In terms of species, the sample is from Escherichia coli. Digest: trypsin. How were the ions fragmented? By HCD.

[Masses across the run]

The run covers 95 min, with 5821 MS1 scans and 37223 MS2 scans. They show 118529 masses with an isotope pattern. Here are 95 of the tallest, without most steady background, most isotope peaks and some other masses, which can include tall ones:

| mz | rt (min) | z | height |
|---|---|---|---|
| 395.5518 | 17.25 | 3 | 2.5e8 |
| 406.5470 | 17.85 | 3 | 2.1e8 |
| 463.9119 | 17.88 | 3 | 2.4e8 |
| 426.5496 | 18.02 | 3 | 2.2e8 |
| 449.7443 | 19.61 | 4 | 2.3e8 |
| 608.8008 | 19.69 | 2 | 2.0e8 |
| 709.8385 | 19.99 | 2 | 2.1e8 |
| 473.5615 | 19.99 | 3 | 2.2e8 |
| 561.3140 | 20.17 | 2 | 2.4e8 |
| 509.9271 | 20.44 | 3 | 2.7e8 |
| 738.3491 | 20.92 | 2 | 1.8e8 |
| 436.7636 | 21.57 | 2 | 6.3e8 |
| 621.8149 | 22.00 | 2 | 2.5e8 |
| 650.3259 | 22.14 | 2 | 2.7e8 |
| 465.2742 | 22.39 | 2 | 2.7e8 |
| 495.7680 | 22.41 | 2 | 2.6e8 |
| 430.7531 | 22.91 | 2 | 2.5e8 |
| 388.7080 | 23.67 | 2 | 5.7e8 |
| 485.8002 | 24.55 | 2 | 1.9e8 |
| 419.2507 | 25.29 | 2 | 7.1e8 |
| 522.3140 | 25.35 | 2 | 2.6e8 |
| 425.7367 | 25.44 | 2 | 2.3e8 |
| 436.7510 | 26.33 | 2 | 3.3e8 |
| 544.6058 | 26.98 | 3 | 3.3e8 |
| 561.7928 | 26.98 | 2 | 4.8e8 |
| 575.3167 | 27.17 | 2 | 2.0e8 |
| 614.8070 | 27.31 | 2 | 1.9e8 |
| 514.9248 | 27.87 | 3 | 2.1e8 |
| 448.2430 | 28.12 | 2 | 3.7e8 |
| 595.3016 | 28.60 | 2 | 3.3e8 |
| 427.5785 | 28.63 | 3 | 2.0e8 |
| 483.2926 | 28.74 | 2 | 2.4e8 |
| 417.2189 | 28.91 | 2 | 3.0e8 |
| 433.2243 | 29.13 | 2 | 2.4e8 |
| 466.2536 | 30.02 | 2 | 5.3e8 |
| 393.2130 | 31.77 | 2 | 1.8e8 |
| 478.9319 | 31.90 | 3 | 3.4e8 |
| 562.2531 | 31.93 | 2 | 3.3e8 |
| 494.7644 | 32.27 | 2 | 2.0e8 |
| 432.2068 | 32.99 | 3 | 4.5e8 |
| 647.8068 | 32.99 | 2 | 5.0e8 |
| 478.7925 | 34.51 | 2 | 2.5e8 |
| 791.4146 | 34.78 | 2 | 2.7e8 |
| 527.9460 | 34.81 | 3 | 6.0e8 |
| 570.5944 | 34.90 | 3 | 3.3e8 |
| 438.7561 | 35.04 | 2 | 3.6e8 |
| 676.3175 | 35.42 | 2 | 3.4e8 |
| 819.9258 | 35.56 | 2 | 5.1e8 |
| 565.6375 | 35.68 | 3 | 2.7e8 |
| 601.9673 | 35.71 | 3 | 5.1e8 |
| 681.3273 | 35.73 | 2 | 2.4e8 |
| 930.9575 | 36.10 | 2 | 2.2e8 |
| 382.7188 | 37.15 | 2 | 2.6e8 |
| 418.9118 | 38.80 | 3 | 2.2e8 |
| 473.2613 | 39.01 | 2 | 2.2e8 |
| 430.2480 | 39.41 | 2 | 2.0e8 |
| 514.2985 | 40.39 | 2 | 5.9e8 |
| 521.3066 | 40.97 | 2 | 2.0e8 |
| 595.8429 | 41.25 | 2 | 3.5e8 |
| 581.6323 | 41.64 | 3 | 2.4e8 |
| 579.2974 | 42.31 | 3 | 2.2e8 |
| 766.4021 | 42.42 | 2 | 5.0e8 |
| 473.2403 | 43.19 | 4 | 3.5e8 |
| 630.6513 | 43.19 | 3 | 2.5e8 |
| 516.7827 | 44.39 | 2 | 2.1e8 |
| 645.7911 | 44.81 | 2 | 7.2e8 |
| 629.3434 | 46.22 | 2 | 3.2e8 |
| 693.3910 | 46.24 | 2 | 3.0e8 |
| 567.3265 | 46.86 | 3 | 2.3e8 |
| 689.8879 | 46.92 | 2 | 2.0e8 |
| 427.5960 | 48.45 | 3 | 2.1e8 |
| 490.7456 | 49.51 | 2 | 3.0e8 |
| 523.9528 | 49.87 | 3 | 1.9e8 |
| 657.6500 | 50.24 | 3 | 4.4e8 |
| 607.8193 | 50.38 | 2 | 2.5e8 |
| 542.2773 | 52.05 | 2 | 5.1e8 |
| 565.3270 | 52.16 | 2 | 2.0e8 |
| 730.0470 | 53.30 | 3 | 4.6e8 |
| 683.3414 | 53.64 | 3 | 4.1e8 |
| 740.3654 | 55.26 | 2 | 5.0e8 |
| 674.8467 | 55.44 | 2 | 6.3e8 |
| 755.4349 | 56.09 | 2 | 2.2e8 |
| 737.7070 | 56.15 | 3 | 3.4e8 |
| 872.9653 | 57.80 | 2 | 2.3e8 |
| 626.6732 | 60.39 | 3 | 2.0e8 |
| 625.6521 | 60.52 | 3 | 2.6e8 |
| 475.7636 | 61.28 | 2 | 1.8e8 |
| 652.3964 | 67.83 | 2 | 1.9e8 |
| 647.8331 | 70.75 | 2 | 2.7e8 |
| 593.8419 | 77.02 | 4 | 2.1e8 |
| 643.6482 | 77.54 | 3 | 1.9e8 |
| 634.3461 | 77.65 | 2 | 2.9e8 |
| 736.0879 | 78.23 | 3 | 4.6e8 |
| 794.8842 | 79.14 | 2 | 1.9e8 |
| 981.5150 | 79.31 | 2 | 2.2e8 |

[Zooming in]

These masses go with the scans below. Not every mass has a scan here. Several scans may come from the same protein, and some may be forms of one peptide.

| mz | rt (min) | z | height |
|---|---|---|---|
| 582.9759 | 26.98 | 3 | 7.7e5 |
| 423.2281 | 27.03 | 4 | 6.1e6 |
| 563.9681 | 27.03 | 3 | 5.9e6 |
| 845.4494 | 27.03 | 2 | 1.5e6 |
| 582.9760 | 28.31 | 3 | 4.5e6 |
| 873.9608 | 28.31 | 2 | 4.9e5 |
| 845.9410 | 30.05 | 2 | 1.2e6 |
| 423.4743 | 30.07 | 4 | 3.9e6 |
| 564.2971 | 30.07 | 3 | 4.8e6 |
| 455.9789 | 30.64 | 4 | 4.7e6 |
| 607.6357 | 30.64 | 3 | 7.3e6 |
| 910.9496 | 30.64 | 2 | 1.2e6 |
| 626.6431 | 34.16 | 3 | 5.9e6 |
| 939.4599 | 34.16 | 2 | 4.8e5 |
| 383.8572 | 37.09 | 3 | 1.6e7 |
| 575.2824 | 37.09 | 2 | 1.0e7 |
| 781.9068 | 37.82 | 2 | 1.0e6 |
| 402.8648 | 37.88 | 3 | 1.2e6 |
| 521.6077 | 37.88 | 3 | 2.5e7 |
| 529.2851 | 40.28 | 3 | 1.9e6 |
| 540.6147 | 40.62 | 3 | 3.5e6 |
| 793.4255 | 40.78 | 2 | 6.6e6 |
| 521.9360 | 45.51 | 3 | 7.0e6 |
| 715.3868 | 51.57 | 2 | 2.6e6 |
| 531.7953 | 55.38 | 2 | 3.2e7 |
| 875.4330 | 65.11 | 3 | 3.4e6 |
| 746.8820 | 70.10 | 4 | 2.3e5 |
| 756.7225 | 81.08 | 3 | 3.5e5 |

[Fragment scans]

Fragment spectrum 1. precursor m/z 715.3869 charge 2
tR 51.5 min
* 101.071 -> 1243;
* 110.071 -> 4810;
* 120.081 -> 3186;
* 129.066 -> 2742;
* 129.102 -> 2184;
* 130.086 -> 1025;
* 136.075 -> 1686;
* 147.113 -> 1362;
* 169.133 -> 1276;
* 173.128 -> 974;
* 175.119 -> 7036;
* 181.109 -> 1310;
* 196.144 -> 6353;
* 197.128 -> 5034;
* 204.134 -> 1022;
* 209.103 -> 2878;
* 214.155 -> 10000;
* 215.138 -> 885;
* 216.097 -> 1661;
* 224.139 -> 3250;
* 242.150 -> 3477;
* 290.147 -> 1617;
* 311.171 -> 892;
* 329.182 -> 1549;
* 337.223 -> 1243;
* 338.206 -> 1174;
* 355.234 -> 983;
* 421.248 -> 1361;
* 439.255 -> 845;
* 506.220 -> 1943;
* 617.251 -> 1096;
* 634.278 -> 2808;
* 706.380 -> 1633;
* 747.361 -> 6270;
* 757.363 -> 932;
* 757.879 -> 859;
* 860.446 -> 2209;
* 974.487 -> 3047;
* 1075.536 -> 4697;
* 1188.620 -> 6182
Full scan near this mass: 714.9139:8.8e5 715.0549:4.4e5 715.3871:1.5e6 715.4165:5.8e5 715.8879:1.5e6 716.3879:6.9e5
Putative peptide: QILTNIIQSEDR - 99%
Labelled peaks: 101.07: a1 | 175.12: y1 | 197.13: LT-H2O internal | 214.16: a2 | 215.14: LT internal | 216.10: TN internal | 224.14: b2-H2O | 242.15: b2 | 290.15: y2 | 311.17: LTN-H2O internal | 329.18: LTN internal | 337.22: b3-H2O | 338.21: b3-NH3 | 355.23: b3 | 439.26: b4-NH3 | 506.22: y4 | 617.25: y5-NH3 | 634.28: y5 | 706.38: prec-H2O++ | 747.36: y6 | 860.45: y7 | 974.49: y8 | 1075.54: y9 | 1188.62: y10

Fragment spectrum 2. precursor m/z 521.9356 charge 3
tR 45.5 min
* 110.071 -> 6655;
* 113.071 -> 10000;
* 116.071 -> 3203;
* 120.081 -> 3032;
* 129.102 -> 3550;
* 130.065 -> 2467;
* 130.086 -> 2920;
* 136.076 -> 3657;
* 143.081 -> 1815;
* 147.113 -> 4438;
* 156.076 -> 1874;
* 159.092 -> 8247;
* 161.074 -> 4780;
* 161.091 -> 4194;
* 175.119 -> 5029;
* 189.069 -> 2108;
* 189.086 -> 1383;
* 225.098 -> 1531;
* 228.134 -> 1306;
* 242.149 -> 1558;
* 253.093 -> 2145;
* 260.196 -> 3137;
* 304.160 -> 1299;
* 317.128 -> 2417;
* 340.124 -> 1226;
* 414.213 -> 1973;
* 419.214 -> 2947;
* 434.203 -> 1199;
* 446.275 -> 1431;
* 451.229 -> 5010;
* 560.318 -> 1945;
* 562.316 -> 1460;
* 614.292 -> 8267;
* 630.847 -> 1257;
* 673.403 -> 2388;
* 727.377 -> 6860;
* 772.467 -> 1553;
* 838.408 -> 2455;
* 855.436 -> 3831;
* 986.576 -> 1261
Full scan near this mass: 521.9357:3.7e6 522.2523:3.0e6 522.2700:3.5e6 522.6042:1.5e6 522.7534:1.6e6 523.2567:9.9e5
Putative peptide: TSN(+0.98)HHDVVLNWLK - 98%
Labelled peaks: 110.07: imm H | 129.10: y1-H2O | 130.09: y1-NH3 | 147.11: y1 | 159.09: imm W | 161.09: a2 | 189.09: b2 | 260.20: y2 | 340.12: SN(+0.98)H internal | 414.21: LNW internal | 446.28: y3 | 451.23: HDVV internal | 560.32: y4 | 562.32: y9++ | 630.85: y10++ | 673.40: y5 | 772.47: y6

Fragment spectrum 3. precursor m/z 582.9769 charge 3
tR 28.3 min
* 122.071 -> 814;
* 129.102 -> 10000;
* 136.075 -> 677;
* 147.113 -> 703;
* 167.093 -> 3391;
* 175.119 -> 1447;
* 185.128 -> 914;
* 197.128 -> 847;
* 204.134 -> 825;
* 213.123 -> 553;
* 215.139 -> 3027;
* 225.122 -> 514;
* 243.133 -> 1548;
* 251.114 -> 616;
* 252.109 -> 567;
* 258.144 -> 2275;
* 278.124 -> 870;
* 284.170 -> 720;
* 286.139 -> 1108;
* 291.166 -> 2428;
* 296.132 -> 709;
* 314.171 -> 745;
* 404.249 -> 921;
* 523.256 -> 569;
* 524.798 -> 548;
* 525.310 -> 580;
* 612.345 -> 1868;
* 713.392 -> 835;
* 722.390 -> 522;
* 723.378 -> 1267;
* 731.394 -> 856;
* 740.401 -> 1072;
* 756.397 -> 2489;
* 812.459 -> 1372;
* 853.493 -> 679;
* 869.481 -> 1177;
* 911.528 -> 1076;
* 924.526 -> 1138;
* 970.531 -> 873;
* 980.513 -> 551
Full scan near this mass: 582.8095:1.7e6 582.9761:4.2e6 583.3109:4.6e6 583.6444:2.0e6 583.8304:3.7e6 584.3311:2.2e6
Putative peptide: (+57.02)-VELENGHVVTAHISGK - 70%
Labelled peaks: 129.10: a1 | 147.11: y1 | 204.13: y2 | 215.14: EL-CO internal | 225.12: EL-H2O internal | 243.13: EL internal | 258.14: a2 | 286.14: b2 | 291.17: y3 | 404.25: y4 | 524.80: y10++ | 612.35: y6 | 713.39: y7 | 722.39: y14-H2O++ | 731.39: y14++ | 812.46: y8 | 911.53: y9

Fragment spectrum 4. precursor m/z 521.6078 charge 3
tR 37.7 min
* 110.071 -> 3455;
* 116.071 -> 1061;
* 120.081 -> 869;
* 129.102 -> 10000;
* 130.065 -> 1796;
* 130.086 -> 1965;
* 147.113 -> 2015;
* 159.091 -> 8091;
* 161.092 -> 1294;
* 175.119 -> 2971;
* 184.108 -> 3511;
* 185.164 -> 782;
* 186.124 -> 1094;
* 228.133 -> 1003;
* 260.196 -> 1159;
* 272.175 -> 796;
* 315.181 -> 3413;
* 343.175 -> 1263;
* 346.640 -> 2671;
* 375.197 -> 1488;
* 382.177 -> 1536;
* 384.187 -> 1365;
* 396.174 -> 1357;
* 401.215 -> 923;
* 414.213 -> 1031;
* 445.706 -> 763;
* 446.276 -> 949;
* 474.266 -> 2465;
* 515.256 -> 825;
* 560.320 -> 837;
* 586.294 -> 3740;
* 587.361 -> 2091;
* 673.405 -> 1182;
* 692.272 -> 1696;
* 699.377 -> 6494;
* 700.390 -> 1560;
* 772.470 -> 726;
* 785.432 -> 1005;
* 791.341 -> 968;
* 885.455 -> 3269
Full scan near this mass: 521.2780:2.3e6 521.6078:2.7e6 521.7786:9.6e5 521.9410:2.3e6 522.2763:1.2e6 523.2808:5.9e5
Against scan 2, this peptide measures about 0.98 Da lighter. Shared peaks include that scan's y1, y2, y3, y4, y5 and y6.
Putative peptide: TSNHHDVVLNWLK - 99%
Labelled peaks: 110.07: imm H | 129.10: y1-H2O | 130.09: y1-NH3 | 147.11: y1 | 159.09: imm W | 161.09: a2 | 260.20: y2 | 346.64: b6++ | 396.17: b7++ | 414.21: LNW internal | 445.71: b8++ | 446.28: y3 | 560.32: y4 | 673.41: y5 | 692.27: b6 | 772.47: y6 | 791.34: b7

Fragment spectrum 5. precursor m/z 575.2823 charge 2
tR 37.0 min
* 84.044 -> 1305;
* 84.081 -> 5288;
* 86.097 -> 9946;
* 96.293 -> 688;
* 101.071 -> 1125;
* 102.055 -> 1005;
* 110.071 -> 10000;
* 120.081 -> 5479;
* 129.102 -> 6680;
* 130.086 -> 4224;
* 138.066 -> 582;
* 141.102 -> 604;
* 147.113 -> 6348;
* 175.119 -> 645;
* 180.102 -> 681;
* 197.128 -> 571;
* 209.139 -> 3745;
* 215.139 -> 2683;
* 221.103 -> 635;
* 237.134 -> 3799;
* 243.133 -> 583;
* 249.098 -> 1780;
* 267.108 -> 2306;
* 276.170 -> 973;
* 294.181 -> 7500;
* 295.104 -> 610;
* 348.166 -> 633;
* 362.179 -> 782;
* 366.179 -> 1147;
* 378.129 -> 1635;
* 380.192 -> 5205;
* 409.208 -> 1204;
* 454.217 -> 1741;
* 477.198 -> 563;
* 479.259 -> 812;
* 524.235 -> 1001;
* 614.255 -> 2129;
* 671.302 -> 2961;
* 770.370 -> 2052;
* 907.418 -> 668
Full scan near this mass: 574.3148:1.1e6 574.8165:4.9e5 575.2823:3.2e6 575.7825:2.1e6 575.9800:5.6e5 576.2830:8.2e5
Putative peptide: IEHVFDDFK - 99%
Labelled peaks: 84.04: imm E-H2O | 84.08: imm K-NH3 | 86.10: imm L/I | 102.06: imm E | 110.07: imm H | 120.08: imm F | 129.10: y1-H2O | 130.09: y1-NH3 | 147.11: y1 | 209.14: HV-CO internal | 215.14: a2 | 237.13: HV internal | 243.13: b2 | 249.10: EH-H2O internal | 267.11: EH internal | 276.17: y2-H2O | 294.18: y2 | 348.17: EHV-H2O internal | 362.18: b3-H2O | 366.18: EHV internal | 378.13: FDD internal | 380.19: b3 | 409.21: y3 | 454.22: y7++ | 477.20: VFDD internal | 479.26: b4 | 524.24: y4 | 671.30: y5 | 770.37: y6

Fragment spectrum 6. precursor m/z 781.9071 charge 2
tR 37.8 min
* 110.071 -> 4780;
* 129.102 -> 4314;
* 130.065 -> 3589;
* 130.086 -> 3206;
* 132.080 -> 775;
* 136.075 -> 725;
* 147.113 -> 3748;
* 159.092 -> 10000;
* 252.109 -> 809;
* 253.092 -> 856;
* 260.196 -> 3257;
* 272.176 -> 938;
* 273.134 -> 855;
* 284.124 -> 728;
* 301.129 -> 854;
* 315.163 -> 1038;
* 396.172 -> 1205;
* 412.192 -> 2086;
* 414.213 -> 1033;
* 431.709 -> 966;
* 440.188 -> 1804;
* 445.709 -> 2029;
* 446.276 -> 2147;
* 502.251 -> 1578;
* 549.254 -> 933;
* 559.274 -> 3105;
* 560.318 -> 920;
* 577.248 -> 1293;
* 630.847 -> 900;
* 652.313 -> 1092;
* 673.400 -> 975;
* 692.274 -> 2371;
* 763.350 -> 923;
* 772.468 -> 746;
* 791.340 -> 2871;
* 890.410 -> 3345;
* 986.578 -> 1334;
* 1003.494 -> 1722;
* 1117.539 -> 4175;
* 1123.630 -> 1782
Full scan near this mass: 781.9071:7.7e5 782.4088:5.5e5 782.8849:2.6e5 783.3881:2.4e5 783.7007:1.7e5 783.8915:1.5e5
Same neutral mass as scan 4, in a different charge state and at about the same time. The peaks in common include that scan's b7++, b8++, y1, y2, y3, y4, y5 and y6.
Putative peptide: TSNHHDVVLNWLK - 99%
Labelled peaks: 110.07: imm H | 129.10: y1-H2O | 130.09: y1-NH3 | 147.11: y1 | 159.09: imm W | 252.11: NH internal | 253.09: HD internal | 260.20: y2 | 273.13: NW-CO internal | 301.13: NW internal | 396.17: b7++ | 412.19: a4 | 414.21: LNW internal | 440.19: b4 | 445.71: b8++ | 446.28: y3 | 502.25: b9++ | 549.25: a5 | 559.27: b10++ | 560.32: y4 | 577.25: b5 | 630.85: y10++ | 652.31: b11++ | 673.40: y5 | 692.27: b6 | 763.35: a7 | 772.47: y6 | 791.34: b7 | 890.41: b8 | 1003.49: b9 | 1117.54: b10 | 1123.63: y9

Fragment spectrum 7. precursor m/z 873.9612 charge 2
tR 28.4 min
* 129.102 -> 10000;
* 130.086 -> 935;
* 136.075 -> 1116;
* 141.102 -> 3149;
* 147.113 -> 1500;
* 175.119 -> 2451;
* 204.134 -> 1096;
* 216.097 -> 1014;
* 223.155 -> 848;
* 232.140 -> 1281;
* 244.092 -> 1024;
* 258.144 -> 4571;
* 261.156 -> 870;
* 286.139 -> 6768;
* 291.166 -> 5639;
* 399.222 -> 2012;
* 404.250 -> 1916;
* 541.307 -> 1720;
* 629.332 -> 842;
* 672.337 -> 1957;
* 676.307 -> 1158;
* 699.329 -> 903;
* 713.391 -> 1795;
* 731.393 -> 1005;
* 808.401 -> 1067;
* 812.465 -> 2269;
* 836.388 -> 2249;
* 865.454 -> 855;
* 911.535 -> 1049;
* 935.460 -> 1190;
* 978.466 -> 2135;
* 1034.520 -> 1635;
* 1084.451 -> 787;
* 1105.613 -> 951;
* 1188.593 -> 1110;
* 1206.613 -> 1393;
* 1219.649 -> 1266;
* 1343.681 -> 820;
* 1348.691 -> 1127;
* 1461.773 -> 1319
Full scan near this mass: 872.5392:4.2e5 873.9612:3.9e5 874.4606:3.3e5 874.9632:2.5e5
Putative peptide: (+57.02)-VELENGHVVTAHISGK - 65%
Labelled peaks: 129.10: a1 | 130.09: y1-NH3 | 147.11: y1 | 204.13: y2 | 216.10: EN-CO internal | 244.09: EN internal | 258.14: a2 | 286.14: b2 | 291.17: y3 | 399.22: b3 | 404.25: y4 | 541.31: y5 | 672.34: b12++ | 699.33: b6 | 713.39: y7 | 731.39: y14++ | 812.47: y8 | 836.39: b7 | 865.45: prec-NH3++ | 911.54: y9 | 935.46: b8 | 1034.52: b9 | 1105.61: y11 | 1188.59: b11-H2O | 1206.61: b11 | 1219.65: y12 | 1343.68: b12 | 1348.69: y13 | 1461.77: y14

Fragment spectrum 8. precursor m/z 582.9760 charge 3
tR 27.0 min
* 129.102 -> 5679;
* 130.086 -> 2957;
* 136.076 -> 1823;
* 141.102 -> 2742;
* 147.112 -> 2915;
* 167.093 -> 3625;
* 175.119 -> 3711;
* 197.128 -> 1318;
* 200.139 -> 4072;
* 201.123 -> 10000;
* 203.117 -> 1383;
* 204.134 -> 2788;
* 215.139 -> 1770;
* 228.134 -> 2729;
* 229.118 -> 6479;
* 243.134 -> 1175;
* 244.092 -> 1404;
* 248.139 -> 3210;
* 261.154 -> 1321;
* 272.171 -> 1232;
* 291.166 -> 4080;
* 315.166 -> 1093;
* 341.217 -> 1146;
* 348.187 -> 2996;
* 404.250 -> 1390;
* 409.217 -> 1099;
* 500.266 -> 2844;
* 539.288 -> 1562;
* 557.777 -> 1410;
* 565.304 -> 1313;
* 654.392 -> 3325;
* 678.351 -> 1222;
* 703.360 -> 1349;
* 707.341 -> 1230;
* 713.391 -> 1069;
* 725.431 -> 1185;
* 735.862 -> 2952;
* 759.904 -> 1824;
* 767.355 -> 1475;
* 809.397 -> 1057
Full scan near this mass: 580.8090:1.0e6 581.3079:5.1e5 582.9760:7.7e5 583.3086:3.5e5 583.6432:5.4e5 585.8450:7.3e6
Putative peptide: VELENGH(+57.02)VVTAHISGK - 30%
Labelled peaks: 129.10: y1-H2O | 130.09: y1-NH3 | 147.11: y1 | 201.12: a2 | 204.13: y2 | 229.12: b2 | 291.17: y3 | 404.25: y4 | 409.22: VTAH internal | 703.36: y13++ | 713.39: y7 | 759.90: y14++

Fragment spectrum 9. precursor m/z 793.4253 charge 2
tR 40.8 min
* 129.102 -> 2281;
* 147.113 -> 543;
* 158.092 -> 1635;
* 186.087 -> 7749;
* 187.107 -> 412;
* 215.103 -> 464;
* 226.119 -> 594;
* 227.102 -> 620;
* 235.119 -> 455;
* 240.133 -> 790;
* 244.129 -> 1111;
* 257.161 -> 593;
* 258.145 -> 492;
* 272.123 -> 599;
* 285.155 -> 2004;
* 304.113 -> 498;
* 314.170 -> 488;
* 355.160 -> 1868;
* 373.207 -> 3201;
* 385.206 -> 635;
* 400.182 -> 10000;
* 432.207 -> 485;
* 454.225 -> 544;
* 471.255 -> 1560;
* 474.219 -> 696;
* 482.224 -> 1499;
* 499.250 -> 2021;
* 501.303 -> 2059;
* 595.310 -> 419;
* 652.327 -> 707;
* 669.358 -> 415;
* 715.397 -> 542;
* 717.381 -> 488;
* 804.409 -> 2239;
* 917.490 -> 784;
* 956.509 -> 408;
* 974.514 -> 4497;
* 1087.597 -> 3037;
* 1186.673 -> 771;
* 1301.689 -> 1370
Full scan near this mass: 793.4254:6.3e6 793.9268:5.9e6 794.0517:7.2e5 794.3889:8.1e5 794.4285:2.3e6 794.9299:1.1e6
Putative peptide: (+57.02)-AGVDVLGISTDKPEK - 70%
Labelled peaks: 129.10: y1-H2O | 147.11: y1 | 158.09: a2 | 186.09: b2 | 187.11: VD-CO internal | 215.10: VD internal | 227.10: PE internal | 244.13: DK internal | 257.16: a3 | 258.15: y2-H2O | 272.12: GVD internal | 285.16: b3 | 304.11: STD internal | 314.17: VDV internal | 373.21: y3 | 385.21: DVLG internal | 400.18: b4 | 432.21: STDK internal | 471.26: a5 | 499.25: b5 | 501.30: y4 | 669.36: b7 | 717.38: y6 | 804.41: y7 | 917.49: y8 | 956.51: y9-H2O | 974.51: y9 | 1087.60: y10 | 1186.67: y11 | 1301.69: y12

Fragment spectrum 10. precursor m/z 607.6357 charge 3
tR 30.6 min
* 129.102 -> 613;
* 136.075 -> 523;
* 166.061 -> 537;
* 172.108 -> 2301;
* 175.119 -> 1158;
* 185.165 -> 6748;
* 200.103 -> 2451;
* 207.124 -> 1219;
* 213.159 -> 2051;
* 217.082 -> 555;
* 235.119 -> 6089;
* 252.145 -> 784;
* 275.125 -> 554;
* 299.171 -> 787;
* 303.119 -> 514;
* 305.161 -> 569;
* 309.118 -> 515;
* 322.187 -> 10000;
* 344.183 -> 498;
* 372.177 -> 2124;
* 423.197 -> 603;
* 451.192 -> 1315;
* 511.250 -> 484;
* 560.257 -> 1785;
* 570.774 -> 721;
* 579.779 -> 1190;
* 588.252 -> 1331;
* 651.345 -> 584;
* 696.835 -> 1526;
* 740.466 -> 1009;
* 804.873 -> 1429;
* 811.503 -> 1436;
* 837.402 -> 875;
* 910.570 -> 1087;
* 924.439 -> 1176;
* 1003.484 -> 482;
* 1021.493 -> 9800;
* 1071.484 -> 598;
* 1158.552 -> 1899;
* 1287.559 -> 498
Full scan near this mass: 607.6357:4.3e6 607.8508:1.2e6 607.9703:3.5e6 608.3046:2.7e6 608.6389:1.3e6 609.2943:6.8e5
Putative peptide: VLSEPHHPSGELTDFR - 99%
Labelled peaks: 175.12: y1 | 185.17: a2 | 207.12: PH-CO internal | 213.16: b2 | 217.08: SE internal | 235.12: PH internal | 275.13: HH internal | 305.16: y2-NH3 | 322.19: y2 | 344.18: ELT internal | 372.18: PHH internal | 451.19: SEPH internal | 511.25: y9++ | 570.77: y10-H2O++ | 579.78: y10++ | 651.35: y5 | 696.84: y12++ | 804.87: y14++ | 837.40: y7 | 924.44: y8 | 1003.48: y9-H2O | 1021.49: y9 | 1158.55: y10

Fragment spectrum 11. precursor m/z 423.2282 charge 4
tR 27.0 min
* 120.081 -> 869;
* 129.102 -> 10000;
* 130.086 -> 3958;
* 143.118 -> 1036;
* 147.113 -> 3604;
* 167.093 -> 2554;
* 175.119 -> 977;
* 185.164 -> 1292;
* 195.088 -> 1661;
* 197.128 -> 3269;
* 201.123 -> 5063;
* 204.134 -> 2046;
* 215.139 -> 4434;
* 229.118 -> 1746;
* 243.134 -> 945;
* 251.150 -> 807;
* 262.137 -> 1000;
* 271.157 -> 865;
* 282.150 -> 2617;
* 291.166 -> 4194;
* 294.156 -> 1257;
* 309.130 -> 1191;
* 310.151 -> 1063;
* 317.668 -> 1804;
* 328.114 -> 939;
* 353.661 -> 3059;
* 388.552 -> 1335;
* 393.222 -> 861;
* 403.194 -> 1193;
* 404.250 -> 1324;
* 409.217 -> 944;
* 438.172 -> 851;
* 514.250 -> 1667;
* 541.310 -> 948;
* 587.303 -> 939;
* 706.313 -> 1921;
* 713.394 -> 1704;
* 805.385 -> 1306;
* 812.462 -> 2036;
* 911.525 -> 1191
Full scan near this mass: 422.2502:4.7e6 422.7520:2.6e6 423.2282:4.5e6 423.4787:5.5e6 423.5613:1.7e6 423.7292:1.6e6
Putative peptide: VELENGHVVTAHISGK - 99%
Labelled peaks: 129.10: y1-H2O | 130.09: y1-NH3 | 147.11: y1 | 201.12: a2 | 204.13: y2 | 229.12: b2 | 271.16: y5++ | 291.17: y3 | 294.16: GHV internal | 309.13: NGH internal | 310.15: TAH internal | 393.22: GHVV internal | 404.25: y4 | 409.22: VTAH internal | 438.17: ENGH internal | 541.31: y5 | 713.39: y7 | 812.46: y8 | 911.53: y9

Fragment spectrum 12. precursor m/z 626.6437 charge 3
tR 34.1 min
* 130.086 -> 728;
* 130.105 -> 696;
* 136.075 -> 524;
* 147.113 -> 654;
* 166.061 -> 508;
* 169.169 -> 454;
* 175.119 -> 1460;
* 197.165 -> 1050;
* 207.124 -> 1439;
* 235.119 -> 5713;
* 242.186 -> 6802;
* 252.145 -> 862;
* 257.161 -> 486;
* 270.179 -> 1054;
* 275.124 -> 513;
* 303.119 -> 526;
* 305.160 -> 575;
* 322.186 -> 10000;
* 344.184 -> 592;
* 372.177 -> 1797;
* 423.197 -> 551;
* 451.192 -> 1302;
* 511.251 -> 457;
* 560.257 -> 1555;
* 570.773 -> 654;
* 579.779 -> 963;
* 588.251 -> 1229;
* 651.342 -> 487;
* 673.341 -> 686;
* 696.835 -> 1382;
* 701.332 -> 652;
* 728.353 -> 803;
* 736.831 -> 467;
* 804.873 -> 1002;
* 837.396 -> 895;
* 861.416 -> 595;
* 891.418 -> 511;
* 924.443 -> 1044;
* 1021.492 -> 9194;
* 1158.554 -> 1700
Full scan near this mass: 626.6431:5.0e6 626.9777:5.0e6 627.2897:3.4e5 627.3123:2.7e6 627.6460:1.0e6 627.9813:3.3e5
Relative to scan 10, this peptide measures about 57.02 Da heavier. Recurring here: that scan's y7, y8, y9, y9++, y10, y10++, y12++ and y14++. Moved by the same mass: that scan's b2 to 270.18.
Putative peptide: (+57.02)-VLSEPHHPSGELTDFR - 85%
Labelled peaks: 175.12: y1 | 207.12: PH-CO internal | 235.12: PH internal | 242.19: a2 | 270.18: b2 | 275.12: HH internal | 305.16: y2-NH3 | 322.19: y2 | 344.18: ELT internal | 372.18: PHH internal | 451.19: SEPH internal | 511.25: y9++ | 570.77: y10-H2O++ | 579.78: y10++ | 651.34: y5 | 696.84: y12++ | 804.87: y14++ | 837.40: y7 | 861.42: y15++ | 924.44: y8 | 1021.49: y9 | 1158.55: y10

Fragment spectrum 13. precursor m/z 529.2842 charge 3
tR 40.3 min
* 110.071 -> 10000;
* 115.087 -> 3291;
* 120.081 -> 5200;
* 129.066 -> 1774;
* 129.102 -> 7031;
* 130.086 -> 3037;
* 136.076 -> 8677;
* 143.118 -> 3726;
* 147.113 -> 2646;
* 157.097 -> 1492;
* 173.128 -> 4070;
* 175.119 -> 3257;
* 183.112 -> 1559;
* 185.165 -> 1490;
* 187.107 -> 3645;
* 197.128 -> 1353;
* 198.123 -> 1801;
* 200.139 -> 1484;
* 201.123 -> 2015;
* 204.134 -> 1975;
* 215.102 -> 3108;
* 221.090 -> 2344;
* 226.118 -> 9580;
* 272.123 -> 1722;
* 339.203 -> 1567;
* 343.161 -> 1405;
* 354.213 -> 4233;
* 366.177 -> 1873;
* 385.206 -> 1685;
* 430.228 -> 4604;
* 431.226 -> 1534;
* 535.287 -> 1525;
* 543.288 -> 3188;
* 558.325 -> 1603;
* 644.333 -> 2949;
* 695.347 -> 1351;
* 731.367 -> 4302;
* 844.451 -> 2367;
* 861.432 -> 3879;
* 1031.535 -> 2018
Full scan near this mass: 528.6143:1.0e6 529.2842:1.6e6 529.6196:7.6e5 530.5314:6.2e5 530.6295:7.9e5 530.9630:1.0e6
Putative peptide: AGVDVLGISTDKPE(+57.02)K - 70%
Labelled peaks: 129.07: b2 | 129.10: y1-H2O | 130.09: y1-NH3 | 147.11: y1 | 200.14: a3 | 343.16: b4 | 430.23: y3 | 558.33: y4 | 861.43: y7 | 1031.54: y9

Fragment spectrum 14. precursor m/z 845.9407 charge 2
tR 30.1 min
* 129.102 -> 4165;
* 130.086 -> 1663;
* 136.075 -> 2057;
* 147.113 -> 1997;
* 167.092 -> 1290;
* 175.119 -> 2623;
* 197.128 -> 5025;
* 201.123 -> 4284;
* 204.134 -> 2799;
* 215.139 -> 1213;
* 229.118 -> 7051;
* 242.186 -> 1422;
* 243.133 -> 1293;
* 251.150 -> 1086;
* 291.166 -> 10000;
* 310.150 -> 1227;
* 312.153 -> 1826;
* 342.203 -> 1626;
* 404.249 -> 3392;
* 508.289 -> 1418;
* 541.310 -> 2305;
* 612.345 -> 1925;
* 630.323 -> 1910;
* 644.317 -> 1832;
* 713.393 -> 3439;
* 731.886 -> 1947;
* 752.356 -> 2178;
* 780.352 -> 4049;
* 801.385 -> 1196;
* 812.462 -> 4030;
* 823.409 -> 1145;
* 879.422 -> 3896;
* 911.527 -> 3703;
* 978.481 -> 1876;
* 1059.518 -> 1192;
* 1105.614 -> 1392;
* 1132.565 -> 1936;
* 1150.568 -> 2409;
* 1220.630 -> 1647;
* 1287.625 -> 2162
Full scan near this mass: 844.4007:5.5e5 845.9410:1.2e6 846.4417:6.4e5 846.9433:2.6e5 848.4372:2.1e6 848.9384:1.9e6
Against scan 11, the neutral mass is about 0.98 Da heavier. The peaks in common include scan 11's y1, y2, y3, y4, y5, y7, y8 and y9.
Putative peptide: VELEN(+0.98)GHVVTAHISGK - 99%
Labelled peaks: 129.10: y1-H2O | 130.09: y1-NH3 | 147.11: y1 | 201.12: a2 | 204.13: y2 | 215.14: EL-CO internal | 229.12: b2 | 243.13: EL internal | 251.15: HI internal | 291.17: y3 | 310.15: TAH internal | 342.20: b3 | 404.25: y4 | 541.31: y5 | 612.35: y6 | 644.32: b12++ | 713.39: y7 | 731.89: y14++ | 752.36: a7 | 780.35: b7 | 812.46: y8 | 879.42: b8 | 911.53: y9 | 978.48: b9 | 1105.61: y11 | 1132.57: b11-H2O | 1150.57: b11 | 1220.63: y12 | 1287.63: b12

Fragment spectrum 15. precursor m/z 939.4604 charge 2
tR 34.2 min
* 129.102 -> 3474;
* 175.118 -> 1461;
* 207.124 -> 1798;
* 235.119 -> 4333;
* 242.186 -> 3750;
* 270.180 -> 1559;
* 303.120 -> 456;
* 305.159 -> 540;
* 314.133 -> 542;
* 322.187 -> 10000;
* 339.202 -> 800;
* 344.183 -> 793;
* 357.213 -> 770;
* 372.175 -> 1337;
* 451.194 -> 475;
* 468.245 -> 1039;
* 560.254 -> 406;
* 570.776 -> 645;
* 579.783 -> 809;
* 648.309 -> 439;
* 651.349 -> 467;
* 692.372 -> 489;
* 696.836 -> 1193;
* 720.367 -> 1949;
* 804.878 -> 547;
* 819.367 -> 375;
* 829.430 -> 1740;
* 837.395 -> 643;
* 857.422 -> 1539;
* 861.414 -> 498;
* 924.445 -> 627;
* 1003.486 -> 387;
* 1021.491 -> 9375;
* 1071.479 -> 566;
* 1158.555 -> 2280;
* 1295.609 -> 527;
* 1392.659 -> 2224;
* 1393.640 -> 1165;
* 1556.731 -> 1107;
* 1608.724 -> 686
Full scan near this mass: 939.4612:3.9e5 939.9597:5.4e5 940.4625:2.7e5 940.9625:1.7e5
The same neutral mass as scan 12, in a different charge state and at about the same time. The peaks in common include scan 12's y5, y8, y9, y10, y10++, y12++, y14++ and y15++.
Putative peptide: (+57.02)-VLSEPHHPSGELTDFR - 90%
Labelled peaks: 129.10: a1 | 175.12: y1 | 207.12: PH-CO internal | 235.12: PH internal | 242.19: a2 | 270.18: b2 | 305.16: y2-NH3 | 314.13: SEP internal | 322.19: y2 | 339.20: b3-H2O | 344.18: ELT internal | 357.21: b3 | 372.18: PHH internal | 451.19: SEPH internal | 468.25: b4-H2O | 570.78: y10-H2O++ | 579.78: y10++ | 648.31: y11++ | 651.35: y5 | 692.37: a6 | 696.84: y12++ | 720.37: b6 | 804.88: y14++ | 829.43: a7 | 857.42: b7 | 861.41: y15++ | 924.45: y8 | 1003.49: y9-H2O | 1021.49: y9 | 1158.56: y10 | 1295.61: y11 | 1392.66: y12 | 1556.73: b14 | 1608.72: y14

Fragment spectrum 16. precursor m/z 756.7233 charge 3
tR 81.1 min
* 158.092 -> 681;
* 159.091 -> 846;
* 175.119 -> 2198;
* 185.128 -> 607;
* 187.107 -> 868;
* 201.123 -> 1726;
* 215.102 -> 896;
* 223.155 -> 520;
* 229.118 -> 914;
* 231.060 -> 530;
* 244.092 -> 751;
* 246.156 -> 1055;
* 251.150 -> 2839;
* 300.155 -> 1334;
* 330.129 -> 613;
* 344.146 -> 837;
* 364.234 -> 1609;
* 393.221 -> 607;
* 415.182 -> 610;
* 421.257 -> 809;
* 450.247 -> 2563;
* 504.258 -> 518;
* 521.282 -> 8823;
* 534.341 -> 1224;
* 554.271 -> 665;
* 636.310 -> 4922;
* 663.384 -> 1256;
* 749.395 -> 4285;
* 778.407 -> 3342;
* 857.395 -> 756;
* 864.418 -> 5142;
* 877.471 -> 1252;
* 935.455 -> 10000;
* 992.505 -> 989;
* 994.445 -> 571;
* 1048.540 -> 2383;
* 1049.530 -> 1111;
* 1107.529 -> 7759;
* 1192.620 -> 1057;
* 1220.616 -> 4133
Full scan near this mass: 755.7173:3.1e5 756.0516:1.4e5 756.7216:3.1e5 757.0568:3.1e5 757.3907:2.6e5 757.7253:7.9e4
Putative peptide: LHIGLEDVDDLIADLDAGFAR - 99%
Labelled peaks: 158.09: y1-NH3 | 175.12: y1 | 185.13: IA internal | 187.11: DV-CO internal | 201.12: DL-CO internal | 215.10: DV internal | 223.16: a2 | 229.12: DL internal | 231.06: DD internal | 244.09: DAG internal | 246.16: y2 | 251.15: b2 | 300.16: GLE internal | 330.13: DVD internal | 344.15: EDV internal | 364.23: b3 | 393.22: y3 | 415.18: GLED internal | 421.26: b4 | 450.25: y4 | 504.26: y5-NH3 | 521.28: y5 | 534.34: b5 | 554.27: b10++ | 636.31: y6 | 663.38: b6 | 749.40: y7 | 778.41: b7 | 864.42: y8 | 877.47: b8 | 935.46: y9 | 992.51: b9 | 1048.54: y10 | 1107.53: b10 | 1192.62: a11 | 1220.62: b11

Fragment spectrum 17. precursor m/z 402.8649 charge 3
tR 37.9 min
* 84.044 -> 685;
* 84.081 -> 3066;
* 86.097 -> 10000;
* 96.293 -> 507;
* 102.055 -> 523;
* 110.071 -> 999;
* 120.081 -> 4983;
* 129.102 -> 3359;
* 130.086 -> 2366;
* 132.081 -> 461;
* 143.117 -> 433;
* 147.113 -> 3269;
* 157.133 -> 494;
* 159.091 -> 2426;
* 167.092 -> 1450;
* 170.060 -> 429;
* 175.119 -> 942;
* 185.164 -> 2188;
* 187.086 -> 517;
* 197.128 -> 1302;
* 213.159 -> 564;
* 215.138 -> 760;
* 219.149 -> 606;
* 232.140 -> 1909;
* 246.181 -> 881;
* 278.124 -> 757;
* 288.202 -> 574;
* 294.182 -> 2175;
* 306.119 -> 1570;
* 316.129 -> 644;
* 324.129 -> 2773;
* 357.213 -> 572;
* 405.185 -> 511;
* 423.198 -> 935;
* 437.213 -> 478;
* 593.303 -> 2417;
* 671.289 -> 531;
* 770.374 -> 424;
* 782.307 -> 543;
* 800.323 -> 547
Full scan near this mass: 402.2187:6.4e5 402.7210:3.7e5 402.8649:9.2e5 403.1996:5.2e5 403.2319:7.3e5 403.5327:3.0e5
Putative peptide: (+57.02)-IEHVFDDFK - 30% or IEH(+57.02)VFDDFK - 10%
Labelled peaks (top candidate): 84.04: imm E-H2O | 84.08: imm K-NH3 | 86.10: imm L/I | 102.06: imm E | 110.07: imm H | 120.08: imm F | 129.10: y1-H2O | 130.09: y1-NH3 | 143.12: a1 | 147.11: y1 | 294.18: y2 | 437.21: b3 | 770.37: y6

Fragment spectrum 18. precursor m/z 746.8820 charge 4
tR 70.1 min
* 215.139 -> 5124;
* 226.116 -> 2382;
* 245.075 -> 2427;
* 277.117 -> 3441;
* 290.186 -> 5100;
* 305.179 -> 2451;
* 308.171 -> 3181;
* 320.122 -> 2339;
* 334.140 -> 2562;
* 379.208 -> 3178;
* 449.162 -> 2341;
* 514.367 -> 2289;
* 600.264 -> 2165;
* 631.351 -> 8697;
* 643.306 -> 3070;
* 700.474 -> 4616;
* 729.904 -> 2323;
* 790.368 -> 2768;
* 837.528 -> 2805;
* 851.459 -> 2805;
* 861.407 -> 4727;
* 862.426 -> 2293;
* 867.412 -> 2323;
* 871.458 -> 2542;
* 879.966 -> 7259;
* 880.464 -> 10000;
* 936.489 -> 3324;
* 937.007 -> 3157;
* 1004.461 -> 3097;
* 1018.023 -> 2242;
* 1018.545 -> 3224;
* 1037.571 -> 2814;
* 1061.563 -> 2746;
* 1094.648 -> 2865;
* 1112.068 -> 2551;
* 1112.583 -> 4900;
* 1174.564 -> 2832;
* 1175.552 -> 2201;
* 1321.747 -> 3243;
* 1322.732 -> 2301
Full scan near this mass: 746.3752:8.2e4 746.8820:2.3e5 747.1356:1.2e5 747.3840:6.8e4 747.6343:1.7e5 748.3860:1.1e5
Putative peptide: LTN(+0.98)GFEVTSYIGGEGHNLQEHSVILIR - 75% or LTNGFEVTSYIGGEGHN(+0.98)LQEHSVILIR - 5%
Labelled peaks (top candidate): 215.14: b2 | 320.12: N(+0.98)GF internal | 334.14: GFE internal | 449.16: N(+0.98)GFE internal | 514.37: y4 | 700.47: y6 | 729.90: y12++ | 837.53: y7 | 851.46: y15++ | 871.46: y16-NH3++ | 879.97: y16++ | 880.46: y16++ isotope | 1018.02: y18++ | 1061.56: y19++ | 1094.65: y9 | 1112.07: y20++ | 1321.75: y11

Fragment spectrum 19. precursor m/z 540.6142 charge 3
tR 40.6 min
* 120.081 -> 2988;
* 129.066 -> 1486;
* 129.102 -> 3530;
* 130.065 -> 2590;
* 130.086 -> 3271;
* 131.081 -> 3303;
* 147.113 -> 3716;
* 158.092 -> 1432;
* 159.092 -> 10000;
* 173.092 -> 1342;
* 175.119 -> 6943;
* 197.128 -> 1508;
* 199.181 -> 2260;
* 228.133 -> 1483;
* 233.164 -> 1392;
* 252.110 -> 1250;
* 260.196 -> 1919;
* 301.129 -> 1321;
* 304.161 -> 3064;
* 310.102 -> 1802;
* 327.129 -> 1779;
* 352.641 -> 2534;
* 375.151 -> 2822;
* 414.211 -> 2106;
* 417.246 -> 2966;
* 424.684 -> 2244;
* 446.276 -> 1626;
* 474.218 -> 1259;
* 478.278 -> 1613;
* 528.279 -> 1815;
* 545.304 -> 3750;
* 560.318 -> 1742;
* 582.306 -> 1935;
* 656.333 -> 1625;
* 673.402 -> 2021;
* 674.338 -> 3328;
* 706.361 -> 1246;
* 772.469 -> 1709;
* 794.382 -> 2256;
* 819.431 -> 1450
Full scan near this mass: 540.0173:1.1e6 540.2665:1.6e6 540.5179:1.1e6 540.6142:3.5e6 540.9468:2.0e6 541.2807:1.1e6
Putative peptide: TSNH(+57.02)HDVVLNWLK - 25% or TSNHH(+57.02)DVVLNWLK - 25% or (+57.02)-TSNHHDVVLNWLK - 15%
Labelled peaks (top candidate): 129.10: y1-H2O | 130.09: y1-NH3 | 147.11: y1 | 159.09: imm W | 260.20: y2 | 375.15: b6++ | 414.21: LNW internal | 424.68: b7++ | 446.28: y3 | 474.22: b8++ | 560.32: y4 | 673.40: y5 | 772.47: y6

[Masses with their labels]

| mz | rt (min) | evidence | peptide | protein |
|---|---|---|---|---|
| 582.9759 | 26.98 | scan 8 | VELENGH(+57.02)VVTAHISGK (only a guess) | infA, if the peptide is right |
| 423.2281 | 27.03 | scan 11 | VELENGHVVTAHISGK | infA |
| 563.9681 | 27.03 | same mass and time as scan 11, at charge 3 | VELENGHVVTAHISGK | infA |
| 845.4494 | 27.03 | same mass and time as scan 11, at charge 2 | VELENGHVVTAHISGK | infA |
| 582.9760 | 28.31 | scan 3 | (+57.02)-VELENGHVVTAHISGK (uncertain) | infA, if the peptide is right |
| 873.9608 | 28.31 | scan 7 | (+57.02)-VELENGHVVTAHISGK (uncertain) | infA, if the peptide is right |
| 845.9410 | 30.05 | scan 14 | VELEN(+0.98)GHVVTAHISGK | infA |
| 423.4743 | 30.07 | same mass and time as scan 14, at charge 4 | VELEN(+0.98)GHVVTAHISGK | infA |
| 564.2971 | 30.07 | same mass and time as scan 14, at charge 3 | VELEN(+0.98)GHVVTAHISGK | infA |
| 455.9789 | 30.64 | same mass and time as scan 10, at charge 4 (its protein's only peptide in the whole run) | VLSEPHHPSGELTDFR | yccX (rests on one peptide) |
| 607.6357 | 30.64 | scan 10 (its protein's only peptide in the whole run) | VLSEPHHPSGELTDFR | yccX (rests on one peptide) |
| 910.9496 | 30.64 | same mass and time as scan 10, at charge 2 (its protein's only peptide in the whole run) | VLSEPHHPSGELTDFR | yccX (rests on one peptide) |
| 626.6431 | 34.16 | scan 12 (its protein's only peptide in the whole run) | (+57.02)-VLSEPHHPSGELTDFR | yccX (rests on one peptide) |
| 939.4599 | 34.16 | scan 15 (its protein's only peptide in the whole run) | (+57.02)-VLSEPHHPSGELTDFR | yccX (rests on one peptide) |
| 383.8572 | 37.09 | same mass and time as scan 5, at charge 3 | IEHVFDDFK | bcp |
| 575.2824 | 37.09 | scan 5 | IEHVFDDFK | bcp |
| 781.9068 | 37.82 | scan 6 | TSNHHDVVLNWLK | bcp |
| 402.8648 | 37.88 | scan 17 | (+57.02)-IEHVFDDFK (only a guess) | bcp, if the peptide is right |
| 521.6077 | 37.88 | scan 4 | TSNHHDVVLNWLK | bcp |
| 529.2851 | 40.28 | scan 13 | AGVDVLGISTDKPE(+57.02)K (uncertain) | bcp, if the peptide is right |
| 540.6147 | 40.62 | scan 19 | TSNH(+57.02)HDVVLNWLK (only a guess) | bcp, if the peptide is right |
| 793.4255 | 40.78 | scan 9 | (+57.02)-AGVDVLGISTDKPEK (uncertain) | bcp, if the peptide is right |
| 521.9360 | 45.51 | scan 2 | TSN(+0.98)HHDVVLNWLK | bcp |
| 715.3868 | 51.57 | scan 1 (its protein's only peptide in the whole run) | QILTNIIQSEDR | mscS (rests on one peptide) |
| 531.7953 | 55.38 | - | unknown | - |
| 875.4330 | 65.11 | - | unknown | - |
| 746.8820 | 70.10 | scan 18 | LTN(+0.98)GFEVTSYIGGEGHNLQEHSVILIR (uncertain) | rpsL, if the peptide is right |
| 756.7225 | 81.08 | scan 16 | LHIGLEDVDDLIADLDAGFAR | metC |

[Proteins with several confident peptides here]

- Scans 2, 4, 5 and 6: 2 peptides of Putative peroxiredoxin bcp (bcp, P0AE54). These scans cover residues 132-153 of its 156 residues. Scans 9, 13, 17 and 19 may belong here too.